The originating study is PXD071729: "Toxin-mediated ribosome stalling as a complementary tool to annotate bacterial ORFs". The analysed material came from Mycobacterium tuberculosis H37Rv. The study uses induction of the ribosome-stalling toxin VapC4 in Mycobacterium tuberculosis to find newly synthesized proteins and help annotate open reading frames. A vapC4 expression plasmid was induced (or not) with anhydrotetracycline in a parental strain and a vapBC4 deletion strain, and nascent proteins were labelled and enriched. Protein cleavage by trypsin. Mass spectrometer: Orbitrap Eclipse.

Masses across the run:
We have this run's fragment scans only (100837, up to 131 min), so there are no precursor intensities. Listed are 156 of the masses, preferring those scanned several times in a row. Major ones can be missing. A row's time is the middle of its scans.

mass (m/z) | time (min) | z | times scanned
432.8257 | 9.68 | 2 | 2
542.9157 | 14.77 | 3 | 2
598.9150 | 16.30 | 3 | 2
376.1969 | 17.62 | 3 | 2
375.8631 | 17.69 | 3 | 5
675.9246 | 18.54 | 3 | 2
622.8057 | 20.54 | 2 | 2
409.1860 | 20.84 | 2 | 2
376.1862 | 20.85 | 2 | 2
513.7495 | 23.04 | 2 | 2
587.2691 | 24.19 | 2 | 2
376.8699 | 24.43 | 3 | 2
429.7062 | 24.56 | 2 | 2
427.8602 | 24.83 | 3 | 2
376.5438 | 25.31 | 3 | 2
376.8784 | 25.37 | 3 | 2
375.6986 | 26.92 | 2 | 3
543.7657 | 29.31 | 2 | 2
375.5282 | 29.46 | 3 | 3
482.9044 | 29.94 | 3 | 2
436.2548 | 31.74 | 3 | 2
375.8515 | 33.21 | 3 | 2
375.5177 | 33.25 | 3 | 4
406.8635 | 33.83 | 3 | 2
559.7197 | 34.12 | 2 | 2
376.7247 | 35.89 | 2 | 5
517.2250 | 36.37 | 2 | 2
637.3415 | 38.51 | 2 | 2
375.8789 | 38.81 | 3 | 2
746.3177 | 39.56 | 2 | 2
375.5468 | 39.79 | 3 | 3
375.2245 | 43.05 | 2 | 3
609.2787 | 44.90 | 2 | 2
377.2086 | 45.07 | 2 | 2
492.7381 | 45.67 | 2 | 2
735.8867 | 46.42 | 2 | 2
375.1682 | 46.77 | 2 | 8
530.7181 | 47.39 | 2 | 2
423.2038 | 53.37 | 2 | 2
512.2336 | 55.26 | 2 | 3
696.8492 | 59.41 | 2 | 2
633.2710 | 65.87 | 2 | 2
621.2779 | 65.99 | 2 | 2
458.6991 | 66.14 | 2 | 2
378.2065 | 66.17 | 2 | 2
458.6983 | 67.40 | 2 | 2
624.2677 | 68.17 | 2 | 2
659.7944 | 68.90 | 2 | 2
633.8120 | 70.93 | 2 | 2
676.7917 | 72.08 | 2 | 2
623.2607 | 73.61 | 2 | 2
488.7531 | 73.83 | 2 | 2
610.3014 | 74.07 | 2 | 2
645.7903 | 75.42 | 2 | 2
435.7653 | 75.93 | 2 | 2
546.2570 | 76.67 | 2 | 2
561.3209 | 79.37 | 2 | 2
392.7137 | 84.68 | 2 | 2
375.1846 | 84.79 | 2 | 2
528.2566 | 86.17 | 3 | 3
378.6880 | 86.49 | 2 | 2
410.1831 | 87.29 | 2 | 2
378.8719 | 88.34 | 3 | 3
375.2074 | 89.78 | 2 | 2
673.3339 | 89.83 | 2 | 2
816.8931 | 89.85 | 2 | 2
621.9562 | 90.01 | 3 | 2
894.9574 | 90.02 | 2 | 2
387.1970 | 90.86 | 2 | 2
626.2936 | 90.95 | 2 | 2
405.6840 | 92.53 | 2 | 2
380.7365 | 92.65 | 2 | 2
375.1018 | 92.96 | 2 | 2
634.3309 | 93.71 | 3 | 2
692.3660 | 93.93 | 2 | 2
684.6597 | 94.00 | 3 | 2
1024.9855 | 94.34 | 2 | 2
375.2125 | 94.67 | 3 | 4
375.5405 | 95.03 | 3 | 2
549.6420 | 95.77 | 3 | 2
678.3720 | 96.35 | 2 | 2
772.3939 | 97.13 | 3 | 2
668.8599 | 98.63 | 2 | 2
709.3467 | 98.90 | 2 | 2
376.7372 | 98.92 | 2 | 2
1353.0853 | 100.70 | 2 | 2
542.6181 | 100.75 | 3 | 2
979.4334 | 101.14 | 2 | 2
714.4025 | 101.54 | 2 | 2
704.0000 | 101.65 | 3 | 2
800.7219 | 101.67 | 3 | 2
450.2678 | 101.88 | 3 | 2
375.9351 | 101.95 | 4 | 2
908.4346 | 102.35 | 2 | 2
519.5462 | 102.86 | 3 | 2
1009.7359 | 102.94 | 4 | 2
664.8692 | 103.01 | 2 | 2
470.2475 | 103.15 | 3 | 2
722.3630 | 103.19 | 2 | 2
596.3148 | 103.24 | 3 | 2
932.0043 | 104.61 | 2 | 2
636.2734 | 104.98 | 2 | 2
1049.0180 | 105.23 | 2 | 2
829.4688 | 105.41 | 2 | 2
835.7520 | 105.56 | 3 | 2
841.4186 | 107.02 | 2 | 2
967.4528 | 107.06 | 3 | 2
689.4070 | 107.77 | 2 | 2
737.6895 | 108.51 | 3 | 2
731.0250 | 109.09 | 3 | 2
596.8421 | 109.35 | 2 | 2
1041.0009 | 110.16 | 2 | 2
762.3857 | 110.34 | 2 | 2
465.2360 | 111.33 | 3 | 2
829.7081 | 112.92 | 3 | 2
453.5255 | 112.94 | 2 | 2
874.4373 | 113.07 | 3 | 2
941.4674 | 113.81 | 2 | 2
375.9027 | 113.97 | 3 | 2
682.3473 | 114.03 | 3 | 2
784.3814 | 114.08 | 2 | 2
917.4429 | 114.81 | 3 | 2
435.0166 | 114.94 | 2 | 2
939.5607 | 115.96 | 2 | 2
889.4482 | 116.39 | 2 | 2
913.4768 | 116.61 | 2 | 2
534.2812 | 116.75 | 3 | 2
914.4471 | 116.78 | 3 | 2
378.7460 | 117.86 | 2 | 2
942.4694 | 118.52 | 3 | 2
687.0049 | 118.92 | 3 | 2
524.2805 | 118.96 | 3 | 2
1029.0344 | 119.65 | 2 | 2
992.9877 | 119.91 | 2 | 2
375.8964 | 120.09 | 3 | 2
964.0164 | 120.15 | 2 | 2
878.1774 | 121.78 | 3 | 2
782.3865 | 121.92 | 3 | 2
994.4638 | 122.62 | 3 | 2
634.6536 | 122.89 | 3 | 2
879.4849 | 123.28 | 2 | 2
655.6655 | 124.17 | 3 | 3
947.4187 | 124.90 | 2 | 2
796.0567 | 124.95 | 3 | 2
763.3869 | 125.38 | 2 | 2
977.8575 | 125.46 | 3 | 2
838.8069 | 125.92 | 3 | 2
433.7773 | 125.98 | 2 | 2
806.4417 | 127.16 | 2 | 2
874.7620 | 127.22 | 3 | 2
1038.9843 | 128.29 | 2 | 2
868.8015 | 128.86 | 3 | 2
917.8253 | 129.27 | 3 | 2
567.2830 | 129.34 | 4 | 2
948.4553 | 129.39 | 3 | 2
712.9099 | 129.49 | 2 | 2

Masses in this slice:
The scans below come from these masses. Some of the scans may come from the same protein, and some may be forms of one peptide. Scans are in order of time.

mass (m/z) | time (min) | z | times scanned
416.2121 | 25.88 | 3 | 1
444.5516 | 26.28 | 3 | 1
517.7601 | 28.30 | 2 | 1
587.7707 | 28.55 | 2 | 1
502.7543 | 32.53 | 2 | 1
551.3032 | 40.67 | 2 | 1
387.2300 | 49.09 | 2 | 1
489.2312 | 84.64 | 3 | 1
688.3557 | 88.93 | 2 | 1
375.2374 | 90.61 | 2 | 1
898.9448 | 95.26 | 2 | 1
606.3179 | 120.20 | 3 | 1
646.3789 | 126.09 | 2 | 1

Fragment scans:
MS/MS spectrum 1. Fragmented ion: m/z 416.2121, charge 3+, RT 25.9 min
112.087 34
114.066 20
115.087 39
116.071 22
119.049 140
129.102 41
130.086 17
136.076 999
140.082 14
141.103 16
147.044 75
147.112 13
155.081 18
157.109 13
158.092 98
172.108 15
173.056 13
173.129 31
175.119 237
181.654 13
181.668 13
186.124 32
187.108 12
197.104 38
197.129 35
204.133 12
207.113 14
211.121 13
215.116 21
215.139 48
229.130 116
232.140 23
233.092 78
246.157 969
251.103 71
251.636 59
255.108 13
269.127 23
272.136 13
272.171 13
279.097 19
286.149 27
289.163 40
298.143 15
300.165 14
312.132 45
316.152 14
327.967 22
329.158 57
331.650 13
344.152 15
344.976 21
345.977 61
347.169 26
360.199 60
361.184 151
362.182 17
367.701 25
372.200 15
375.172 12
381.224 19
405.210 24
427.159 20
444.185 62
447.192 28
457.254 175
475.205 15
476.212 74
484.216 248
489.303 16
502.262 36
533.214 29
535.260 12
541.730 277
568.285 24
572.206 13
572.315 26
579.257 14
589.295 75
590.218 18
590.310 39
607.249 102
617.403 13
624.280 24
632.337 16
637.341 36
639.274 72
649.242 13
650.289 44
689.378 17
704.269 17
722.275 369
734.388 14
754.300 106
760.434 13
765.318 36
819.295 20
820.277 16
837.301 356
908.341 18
Peak labels: y(1) +R at 175.12; y(2) +G at 232.14; y(3) +G at 289.16; y(4) +A at 360.20; y(5) +P at 457.25; y(5)++ at 229.13; b(3) +MKD at 375.17; b(4) +T at 476.21; y(1)-H2O at 157.11; y(1)-NH3 at 158.09; y(2)-NH3 at 215.12; y(3)-NH3 at 272.14; y(6)-NH3 at 568.29; imm R-NH3 at 112.09
Top candidate: MKDTVSQPAGGR
Confidence in the match: 0.90
Competing matches: none in contention
Source protein: UDP-N-acetylglucosamine--N-acetylmuramyl-(pentapeptide) pyrophosphoryl-undecaprenol N-acetylglucosamine transferase (murG, P9WJK9)
Probably co-isolated: YDGRDYDDAR [z=3] - y(2) at 246.16; b(2) at 279.10; y(3) at 361.18; b(5) at 607.25; y(5) at 639.27; y(6) at 754.30

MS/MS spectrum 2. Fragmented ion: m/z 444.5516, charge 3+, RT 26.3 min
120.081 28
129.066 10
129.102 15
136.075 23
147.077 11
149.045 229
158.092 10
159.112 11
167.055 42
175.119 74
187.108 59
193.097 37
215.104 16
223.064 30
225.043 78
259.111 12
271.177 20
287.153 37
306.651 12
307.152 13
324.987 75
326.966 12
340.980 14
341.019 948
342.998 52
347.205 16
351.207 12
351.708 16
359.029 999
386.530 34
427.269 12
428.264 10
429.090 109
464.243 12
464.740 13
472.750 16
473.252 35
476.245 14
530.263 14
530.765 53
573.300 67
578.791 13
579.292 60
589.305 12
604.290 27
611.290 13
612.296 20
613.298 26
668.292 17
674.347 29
Peak labels: y(1) +R at 175.12; y(5)++ at 351.21; y(7)++ +QD at 472.75; y(8)++ +D at 530.26; y(9)++ +P at 578.79; y(1)-NH3 at 158.09; y(10)-H2O++ at 613.30; a(2) at 147.08; y(5)++ M+1 at 351.71; y(7)++ M+1 at 473.25; y(8)++ M+1 at 530.77; y(9)++ M+1 at 579.29
Top candidate: SSPDQDEIQRR isolated at M+1
Confidence in the match: 0.85
Competing matches: none in contention
Source protein: Possible secreted protein (Rv0394c, P95202)

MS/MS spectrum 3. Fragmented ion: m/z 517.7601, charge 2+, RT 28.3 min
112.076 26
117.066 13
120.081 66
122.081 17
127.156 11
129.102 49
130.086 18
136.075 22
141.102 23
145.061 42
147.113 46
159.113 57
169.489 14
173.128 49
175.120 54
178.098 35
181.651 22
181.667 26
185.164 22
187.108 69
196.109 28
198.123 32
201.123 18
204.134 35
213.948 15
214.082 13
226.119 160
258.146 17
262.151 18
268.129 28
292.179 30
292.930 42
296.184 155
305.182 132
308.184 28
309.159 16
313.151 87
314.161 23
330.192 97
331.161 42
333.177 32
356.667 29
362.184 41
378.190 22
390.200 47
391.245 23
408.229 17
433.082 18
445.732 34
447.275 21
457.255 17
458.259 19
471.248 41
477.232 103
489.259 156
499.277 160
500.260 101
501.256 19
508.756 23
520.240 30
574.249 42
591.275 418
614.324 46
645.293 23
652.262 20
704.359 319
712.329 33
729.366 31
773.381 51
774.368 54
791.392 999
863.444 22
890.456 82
Peak labels: y(1) +K at 147.11; y(3) +GE at 333.18; y(4) +G at 390.20; y(5) +S at 477.23; y(6) +N at 591.28; y(7) +I at 704.36; y(8) +S at 791.39; y(9) +V at 890.46; y(9)++ at 445.73; b(2) +GS at 145.06; b(4) +VS at 331.16; y(1)-H2O at 129.10; y(1)-NH3 at 130.09; y(2)-H2O at 258.15; y(6)-NH3 at 574.25; y(8)-H2O at 773.38; y(8)-NH3 at 774.37; b(3)-H2O at 226.12; b(4)-H2O at 313.15; a(2) at 117.07; prec-H2O++ at 508.76; int. SV-CO at 159.11; int. SI-CO at 173.13; int. SV at 187.11; int. SI at 201.12
Top candidate: GSVSINSGGEK
Confidence in the match: 0.99
Competing matches: none in contention
Source protein: Medium/long-chain-fatty-acid--CoA/3-oxocholest-4-en-26-oate--CoA ligase (fadD19, P9WQ51)

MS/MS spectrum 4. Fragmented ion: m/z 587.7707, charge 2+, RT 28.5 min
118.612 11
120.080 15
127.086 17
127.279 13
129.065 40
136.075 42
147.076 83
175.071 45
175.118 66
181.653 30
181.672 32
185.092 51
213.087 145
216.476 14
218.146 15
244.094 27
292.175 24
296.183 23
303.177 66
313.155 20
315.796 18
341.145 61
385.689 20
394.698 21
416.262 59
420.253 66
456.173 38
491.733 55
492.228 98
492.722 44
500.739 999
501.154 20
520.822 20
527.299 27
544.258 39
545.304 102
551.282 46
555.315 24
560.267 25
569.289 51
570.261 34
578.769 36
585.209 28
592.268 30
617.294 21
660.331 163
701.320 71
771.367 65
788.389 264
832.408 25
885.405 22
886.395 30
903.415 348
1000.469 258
Peak labels: y(1) +R at 175.12; y(2) +Q at 303.18; y(3) +I at 416.26; y(4) +E at 545.30; y(5) +D at 660.33; y(6) +Q at 788.39; y(6)++ at 394.70; y(7) +D at 903.42; y(8) +P at 1000.47; y(8)++ at 500.74; y(9)++ +S at 544.26; b(2) +SS at 175.07; y(6)-NH3 at 771.37; y(6)-H2O++ at 385.69; y(7)-H2O at 885.41; y(7)-NH3 at 886.40; y(8)-H2O++ at 491.73; y(8)-NH3++ at 492.23; a(2) at 147.08; prec-H2O++ at 578.77; int. SP at 185.09; int. PD at 213.09; int. DQ at 244.09; int. PDQ at 341.15; int. PDQD at 456.17
Top candidate: SSPDQDEIQR
Confidence in the match: 0.99
Competing matches: none in contention
Source protein: Possible secreted protein (Rv0394c, P95202)

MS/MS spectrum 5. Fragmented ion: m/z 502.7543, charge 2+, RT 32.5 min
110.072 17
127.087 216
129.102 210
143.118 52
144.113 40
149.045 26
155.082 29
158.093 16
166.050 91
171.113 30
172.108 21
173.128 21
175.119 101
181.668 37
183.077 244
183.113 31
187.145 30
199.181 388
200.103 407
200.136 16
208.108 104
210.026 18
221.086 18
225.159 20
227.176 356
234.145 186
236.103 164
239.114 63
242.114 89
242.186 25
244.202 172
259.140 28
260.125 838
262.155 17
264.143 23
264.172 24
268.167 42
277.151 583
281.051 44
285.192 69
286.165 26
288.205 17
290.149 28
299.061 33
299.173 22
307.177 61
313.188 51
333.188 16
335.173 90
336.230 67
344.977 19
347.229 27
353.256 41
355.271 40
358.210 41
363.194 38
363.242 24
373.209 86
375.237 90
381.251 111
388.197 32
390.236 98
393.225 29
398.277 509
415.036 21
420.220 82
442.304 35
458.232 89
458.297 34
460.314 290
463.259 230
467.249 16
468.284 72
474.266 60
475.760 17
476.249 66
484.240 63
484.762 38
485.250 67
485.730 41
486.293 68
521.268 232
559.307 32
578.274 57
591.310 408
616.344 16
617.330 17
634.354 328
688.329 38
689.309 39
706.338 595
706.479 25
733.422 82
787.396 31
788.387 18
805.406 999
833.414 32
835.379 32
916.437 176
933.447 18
Peak labels: y(1) +R at 175.12; y(2) +L at 288.21; y(3) +S at 375.24; y(5) +SE at 591.31; y(6) +D at 706.34; y(7) +V at 805.41; b(2) +AQ at 200.10; b(3) +V at 299.17; y(1)-NH3 at 158.09; y(3)-NH3 at 358.21; y(6)-H2O at 688.33; y(6)-NH3 at 689.31; y(7)-H2O at 787.40; y(8)-NH3 at 916.44; y(8)-H2O++ at 458.23; b(2)-NH3 at 183.08; a(2) at 172.11
Top candidate: AQVDSESLR
Confidence in the match: 0.99
Competing matches: none in contention
Source protein: Multidrug efflux system ATP-binding protein Rv1218c (Rv1218c, O86311)

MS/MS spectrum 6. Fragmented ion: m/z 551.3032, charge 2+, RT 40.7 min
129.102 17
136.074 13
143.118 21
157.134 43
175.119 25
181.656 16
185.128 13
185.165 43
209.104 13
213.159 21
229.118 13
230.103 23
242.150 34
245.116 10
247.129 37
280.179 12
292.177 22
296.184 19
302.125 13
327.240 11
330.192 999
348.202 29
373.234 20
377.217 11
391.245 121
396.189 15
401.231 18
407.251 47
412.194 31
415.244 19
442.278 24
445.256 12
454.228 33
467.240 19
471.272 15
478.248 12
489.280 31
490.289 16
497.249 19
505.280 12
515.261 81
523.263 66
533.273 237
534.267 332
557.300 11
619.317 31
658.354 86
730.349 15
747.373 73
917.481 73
Peak labels: y(1) +R at 175.12; y(5) at 619.32; y(6) +Q at 747.37; y(8) +GI at 917.48; b(2) +AL at 185.13; b(3) +G at 242.15; y(6)-NH3 at 730.35; a(2) at 157.13
Top candidate: ALGIQNTTQR
Confidence in the match: 0.90
Competing matches: none in contention
Source protein: Uncharacterized MFS-type transporter Rv2994 (Rv2994, P9WJW7) (or a close relative)

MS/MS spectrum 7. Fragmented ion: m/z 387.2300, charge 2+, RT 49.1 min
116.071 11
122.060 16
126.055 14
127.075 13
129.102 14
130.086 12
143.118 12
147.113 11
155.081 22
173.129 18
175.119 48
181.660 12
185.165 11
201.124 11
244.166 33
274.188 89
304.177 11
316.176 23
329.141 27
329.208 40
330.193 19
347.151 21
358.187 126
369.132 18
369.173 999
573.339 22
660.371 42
Peak labels: y(1) +R at 175.12; y(2) +V at 274.19; y(5) +AID at 573.34; y(6) +S at 660.37; b(2) +LS at 201.12; a(2) at 173.13; a(3) at 244.17
Top candidate: LSAIDVR
Confidence in the match: 0.98
Competing matches: none in contention
Source protein: Octanoyltransferase (lipB, P9WK83)

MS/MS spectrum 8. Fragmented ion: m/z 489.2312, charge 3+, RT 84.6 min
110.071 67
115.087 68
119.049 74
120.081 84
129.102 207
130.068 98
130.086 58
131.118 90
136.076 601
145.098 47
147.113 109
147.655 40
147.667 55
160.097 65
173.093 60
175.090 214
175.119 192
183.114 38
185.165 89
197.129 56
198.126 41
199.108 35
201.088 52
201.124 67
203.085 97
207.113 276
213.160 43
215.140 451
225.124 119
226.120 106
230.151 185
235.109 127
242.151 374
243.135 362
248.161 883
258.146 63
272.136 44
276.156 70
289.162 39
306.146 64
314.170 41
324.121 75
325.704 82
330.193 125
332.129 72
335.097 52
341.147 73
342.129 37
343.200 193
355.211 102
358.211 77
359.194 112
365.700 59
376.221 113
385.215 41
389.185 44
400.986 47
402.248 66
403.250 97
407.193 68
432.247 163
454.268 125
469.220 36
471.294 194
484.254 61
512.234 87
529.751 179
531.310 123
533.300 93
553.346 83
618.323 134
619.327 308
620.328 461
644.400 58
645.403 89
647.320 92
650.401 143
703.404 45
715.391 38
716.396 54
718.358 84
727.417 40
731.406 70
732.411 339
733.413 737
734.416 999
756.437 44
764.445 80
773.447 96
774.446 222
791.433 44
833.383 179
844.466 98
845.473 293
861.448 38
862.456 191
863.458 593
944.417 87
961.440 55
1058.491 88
Peak labels: nothing assigned
Top candidate: no peptide assigned
Seems to contain ions of: YAATPQDAYEHAK [z=3] - y(1) at 147.11; b(2) at 235.11; b(3) at 306.15; y(3) at 355.21; b(4) at 407.19; y(4) at 484.25; y(7) at 833.38; y(8) at 961.44; y(9) at 1058.49

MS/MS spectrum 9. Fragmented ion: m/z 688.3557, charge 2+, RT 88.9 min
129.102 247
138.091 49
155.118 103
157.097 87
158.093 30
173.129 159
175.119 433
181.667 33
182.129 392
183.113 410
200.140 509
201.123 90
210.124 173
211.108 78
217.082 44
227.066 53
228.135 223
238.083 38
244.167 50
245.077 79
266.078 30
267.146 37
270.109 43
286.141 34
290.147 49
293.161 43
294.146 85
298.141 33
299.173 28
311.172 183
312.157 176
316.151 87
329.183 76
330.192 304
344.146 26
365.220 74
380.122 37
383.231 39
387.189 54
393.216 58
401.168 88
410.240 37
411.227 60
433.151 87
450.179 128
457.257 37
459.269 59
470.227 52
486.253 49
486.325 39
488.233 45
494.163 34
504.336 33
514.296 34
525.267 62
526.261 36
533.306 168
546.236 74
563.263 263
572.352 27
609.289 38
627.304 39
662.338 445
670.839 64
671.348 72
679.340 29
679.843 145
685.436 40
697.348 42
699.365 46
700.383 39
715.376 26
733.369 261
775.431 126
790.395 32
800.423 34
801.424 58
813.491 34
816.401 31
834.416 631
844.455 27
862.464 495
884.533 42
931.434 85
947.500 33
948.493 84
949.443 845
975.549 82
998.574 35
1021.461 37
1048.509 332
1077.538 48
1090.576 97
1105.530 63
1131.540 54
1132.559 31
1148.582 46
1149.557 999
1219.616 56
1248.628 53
Peak labels: y(1) +R at 175.12; y(5) at 533.31; y(7) +IE at 775.43; y(8) +S at 862.46; y(9) +I at 975.55; y(10) +D at 1090.58; y(11) +E at 1219.62; b(2) +GV at 157.10; b(3) +E at 286.14; b(4) +D at 401.17; y(1)-NH3 at 158.09; y(8)-H2O at 844.46; a(2) at 129.10; prec-NH3++ at 679.84; int. DIS-H2O at 298.14; int. DIS at 316.15; int. VED at 344.15; int. SIEG at 387.19
Top candidate: GVEDISIEGTTVR
Confidence in the match: 0.99
Competing matches: none in contention
Source protein: Multidrug efflux system ATP-binding protein Rv1218c (Rv1218c, O86311)
Probably co-isolated: QVTVDTAVLC[+57.0215]DR [z=2] - b(2) at 228.14; y(2) at 290.15; b(3) at 329.18; y(3) at 450.18; y(4) at 563.26; y(6) at 733.37; y(7) at 834.42; y(8) at 949.44; y(9) at 1048.51; y(10) at 1149.56; y(11) at 1248.63

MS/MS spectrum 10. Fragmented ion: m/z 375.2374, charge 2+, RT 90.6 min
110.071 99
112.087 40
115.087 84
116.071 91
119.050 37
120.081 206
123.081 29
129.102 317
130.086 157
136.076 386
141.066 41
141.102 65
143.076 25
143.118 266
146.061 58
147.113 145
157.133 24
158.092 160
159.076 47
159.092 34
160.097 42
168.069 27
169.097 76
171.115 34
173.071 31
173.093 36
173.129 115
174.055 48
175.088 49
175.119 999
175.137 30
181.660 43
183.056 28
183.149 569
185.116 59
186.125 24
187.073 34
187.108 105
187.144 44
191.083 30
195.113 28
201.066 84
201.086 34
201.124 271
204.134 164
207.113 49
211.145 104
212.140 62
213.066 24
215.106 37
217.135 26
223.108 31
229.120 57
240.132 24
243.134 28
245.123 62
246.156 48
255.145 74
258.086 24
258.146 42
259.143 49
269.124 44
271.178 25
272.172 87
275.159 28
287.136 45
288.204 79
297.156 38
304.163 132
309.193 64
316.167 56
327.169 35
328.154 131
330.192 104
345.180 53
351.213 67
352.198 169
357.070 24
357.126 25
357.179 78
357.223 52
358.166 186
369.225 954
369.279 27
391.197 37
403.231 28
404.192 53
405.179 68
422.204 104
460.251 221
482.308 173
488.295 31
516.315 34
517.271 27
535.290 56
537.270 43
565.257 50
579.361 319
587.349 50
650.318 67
Peak labels: y(1) +R at 175.12; y(2) +P at 272.17; y(3) +P at 369.23; y(4) +L at 482.31; y(5) +P at 579.36; b(2) +GL at 171.12; y(1)-NH3 at 158.09; y(2)-NH3 at 255.15; y(3)-H2O at 351.21; y(3)-NH3 at 352.20; a(2) at 143.12; imm R-NH3 at 112.09
Top candidate: GLPLPPR
Confidence in the match: 0.98
Competing matches: none in contention
Source protein: UDP-N-acetylglucosamine--N-acetylmuramyl-(pentapeptide) pyrophosphoryl-undecaprenol N-acetylglucosamine transferase (murG, P9WJK9)

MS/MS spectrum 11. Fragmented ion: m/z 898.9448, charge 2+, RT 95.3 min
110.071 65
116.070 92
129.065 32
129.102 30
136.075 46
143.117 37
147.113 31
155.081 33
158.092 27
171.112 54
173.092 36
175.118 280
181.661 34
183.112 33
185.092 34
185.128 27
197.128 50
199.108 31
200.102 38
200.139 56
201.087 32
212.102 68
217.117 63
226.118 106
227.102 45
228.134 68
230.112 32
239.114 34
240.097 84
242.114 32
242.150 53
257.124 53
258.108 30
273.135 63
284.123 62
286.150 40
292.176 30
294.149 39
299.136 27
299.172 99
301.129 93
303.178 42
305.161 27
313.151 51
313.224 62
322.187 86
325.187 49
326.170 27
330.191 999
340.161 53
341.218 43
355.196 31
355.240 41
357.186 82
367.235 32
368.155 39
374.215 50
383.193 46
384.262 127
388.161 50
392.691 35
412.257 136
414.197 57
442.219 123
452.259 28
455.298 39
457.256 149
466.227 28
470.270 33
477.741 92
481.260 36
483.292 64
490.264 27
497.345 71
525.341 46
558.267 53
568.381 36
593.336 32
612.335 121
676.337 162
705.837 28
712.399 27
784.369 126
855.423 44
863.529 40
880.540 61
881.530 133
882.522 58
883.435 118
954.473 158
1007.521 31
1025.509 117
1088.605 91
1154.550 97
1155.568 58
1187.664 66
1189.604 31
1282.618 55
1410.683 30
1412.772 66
Peak labels: y(1) +P at 116.07; y(2) +T at 217.12; b(2) +HY at 301.13; b(3) +S at 388.16; b(5) +LG at 558.27; b(7) +PE at 784.37; b(8) +V at 883.44; b(8)++ at 442.22; b(9) +A at 954.47; b(9)++ at 477.74; b(10) +A at 1025.51; b(11) +E at 1154.55; b(12) +Q at 1282.62; b(13) +Q at 1410.68; b(13)++ at 705.84; y(2)-H2O at 199.11; a(2) at 273.14; int. VAA at 242.15; int. GPE at 284.12; int. QVA at 299.17; int. PEV at 326.17; int. SLGP at 355.20; int. GPEV at 383.19; imm H at 110.07; imm Y at 136.08
Top candidate: HYSLGPEVAAEQQVATP
Confidence in the match: 0.99
Competing matches: none in contention
Source protein: Multidrug efflux system ATP-binding protein Rv1218c (Rv1218c, O86311)

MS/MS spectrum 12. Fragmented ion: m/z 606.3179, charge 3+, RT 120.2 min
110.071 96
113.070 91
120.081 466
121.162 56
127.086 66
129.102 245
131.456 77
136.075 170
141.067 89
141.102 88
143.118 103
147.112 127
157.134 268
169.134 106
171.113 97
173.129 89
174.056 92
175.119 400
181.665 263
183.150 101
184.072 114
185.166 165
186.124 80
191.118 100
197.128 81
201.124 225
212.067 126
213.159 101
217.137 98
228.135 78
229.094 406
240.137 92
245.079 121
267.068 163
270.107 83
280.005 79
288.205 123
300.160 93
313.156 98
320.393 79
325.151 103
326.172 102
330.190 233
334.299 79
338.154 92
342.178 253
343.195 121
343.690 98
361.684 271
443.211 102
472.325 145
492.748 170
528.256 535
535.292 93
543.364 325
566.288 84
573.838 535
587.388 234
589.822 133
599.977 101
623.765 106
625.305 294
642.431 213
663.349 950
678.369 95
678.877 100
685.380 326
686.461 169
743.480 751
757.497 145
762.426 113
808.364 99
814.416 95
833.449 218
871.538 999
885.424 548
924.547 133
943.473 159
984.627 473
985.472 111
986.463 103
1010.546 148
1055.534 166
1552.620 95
Peak labels: y(1) +R at 175.12; y(4) +YLD at 566.29; y(5) +P at 663.35; y(6) +V at 762.43; y(7) +A at 833.45; b(5) at 528.26; b(6) +P at 625.31; b(6)++ at 313.16; b(7)++ +P at 361.68; b(8) +Y at 885.42; b(8)++ at 443.21; b(9)++ +V at 492.75; b(10) +A at 1055.53; int. GDP at 270.11; imm Y at 136.08
Top candidate: RAQGDPPYVAVPYLDR
Confidence in the match: 0.99
Competing matches: none in contention
Source protein: UDP-N-acetylglucosamine--N-acetylmuramyl-(pentapeptide) pyrophosphoryl-undecaprenol N-acetylglucosamine transferase (murG, P9WJK9)
Probably co-isolated: NNLQTVAALLR [z=2] - b(2) at 229.09; y(2) at 288.21; b(3) at 342.18; y(4) at 472.33; y(5) at 543.36; y(6) at 642.43; y(7) at 743.48; y(8) at 871.54; y(9) at 984.63

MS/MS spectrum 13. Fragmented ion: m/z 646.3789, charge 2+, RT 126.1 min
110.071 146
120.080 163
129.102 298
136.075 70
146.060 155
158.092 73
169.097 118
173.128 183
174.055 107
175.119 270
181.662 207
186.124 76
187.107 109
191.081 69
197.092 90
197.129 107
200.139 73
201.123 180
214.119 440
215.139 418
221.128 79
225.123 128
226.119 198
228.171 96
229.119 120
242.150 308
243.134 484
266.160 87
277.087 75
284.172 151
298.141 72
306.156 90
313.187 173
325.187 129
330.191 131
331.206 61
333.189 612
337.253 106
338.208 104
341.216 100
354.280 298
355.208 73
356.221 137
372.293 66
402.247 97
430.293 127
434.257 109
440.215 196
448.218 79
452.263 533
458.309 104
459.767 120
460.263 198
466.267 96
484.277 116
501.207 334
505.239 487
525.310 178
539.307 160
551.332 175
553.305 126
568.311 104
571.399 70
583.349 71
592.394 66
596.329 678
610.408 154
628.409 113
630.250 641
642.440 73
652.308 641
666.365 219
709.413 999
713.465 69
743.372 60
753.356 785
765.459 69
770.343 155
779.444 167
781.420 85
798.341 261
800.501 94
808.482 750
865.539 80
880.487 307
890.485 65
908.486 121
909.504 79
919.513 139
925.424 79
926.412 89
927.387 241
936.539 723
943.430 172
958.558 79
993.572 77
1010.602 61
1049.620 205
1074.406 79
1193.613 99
Peak labels: y(1) +R at 175.12; y(3) +GV at 331.21; y(4) +A at 402.25; y(5) +H at 539.31; y(6) +G at 596.33; y(7) +L at 709.41; y(7)++ at 355.21; y(8) +V at 808.48; y(9) +Q at 936.54; y(10) +I at 1049.62; y(10)++ at 525.31; b(2) +EL at 243.13; b(3) +I at 356.22; b(4) +Q at 484.28; b(5) +V at 583.35; y(1)-NH3 at 158.09; y(9)-NH3 at 919.51; y(9)-NH3++ at 460.26; b(2)-H2O at 225.12; b(3)-H2O at 338.21; b(4)-H2O at 466.27; a(2) at 215.14; int. IQV at 341.22; imm H at 110.07
Top candidate: ELIQVLGHAGVR
Confidence in the match: 0.99
Competing matches: none in contention
Source protein: Multidrug efflux system ATP-binding protein Rv1218c (Rv1218c, O86311)
Probably co-isolated: RNDDEPAEM[+15.9949]LSIADVEIDVPAHK [z=4] - y(2) at 284.17; y(4) at 452.26; b(4) at 501.21; y(5) at 551.33; b(5) at 630.25; y(7) at 779.44; b(7) at 798.34; y(8) at 908.49; b(8) at 927.39; y(11) at 1193.61

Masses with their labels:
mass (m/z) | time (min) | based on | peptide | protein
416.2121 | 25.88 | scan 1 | MKDTVSQPAGGR | murG
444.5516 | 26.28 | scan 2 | SSPDQDEIQRR isolated at M+1 | Possible secreted protein (P95202)
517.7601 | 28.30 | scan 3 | GSVSINSGGEK | fadD19
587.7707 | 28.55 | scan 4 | SSPDQDEIQR | Possible secreted protein (P95202)
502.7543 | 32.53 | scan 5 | AQVDSESLR | Rv1218c
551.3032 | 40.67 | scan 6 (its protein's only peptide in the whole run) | ALGIQNTTQR | Rv2994 (or a close relative) (rests on one peptide)
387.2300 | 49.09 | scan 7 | LSAIDVR | lipB
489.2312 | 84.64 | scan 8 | unassigned | -
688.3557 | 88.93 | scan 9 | GVEDISIEGTTVR | Rv1218c
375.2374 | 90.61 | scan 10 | GLPLPPR | murG
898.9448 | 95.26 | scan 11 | HYSLGPEVAAEQQVATP | Rv1218c
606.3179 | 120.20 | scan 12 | RAQGDPPYVAVPYLDR | murG
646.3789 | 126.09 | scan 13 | ELIQVLGHAGVR | Rv1218c

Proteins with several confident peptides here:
- Scans 1, 10 and 12: 3 peptides of UDP-N-acetylglucosamine--N-acetylmuramyl-(pentapeptide) pyrophosphoryl-undecaprenol N-acetylglucosamine transferase (murG, P9WJK9). These scans cover residues 1-12, 148-154 and 277-292 of its 410 residues.
- Scans 2 and 4: 2 peptides of Possible secreted protein (Rv0394c, P95202). These scans cover residues 135-145 of its 239 residues.
- Scans 5, 9, 11 and 13: 4 peptides of Multidrug efflux system ATP-binding protein Rv1218c (Rv1218c, O86311). These scans cover residues 246-279 and 295-311 of its 311 residues.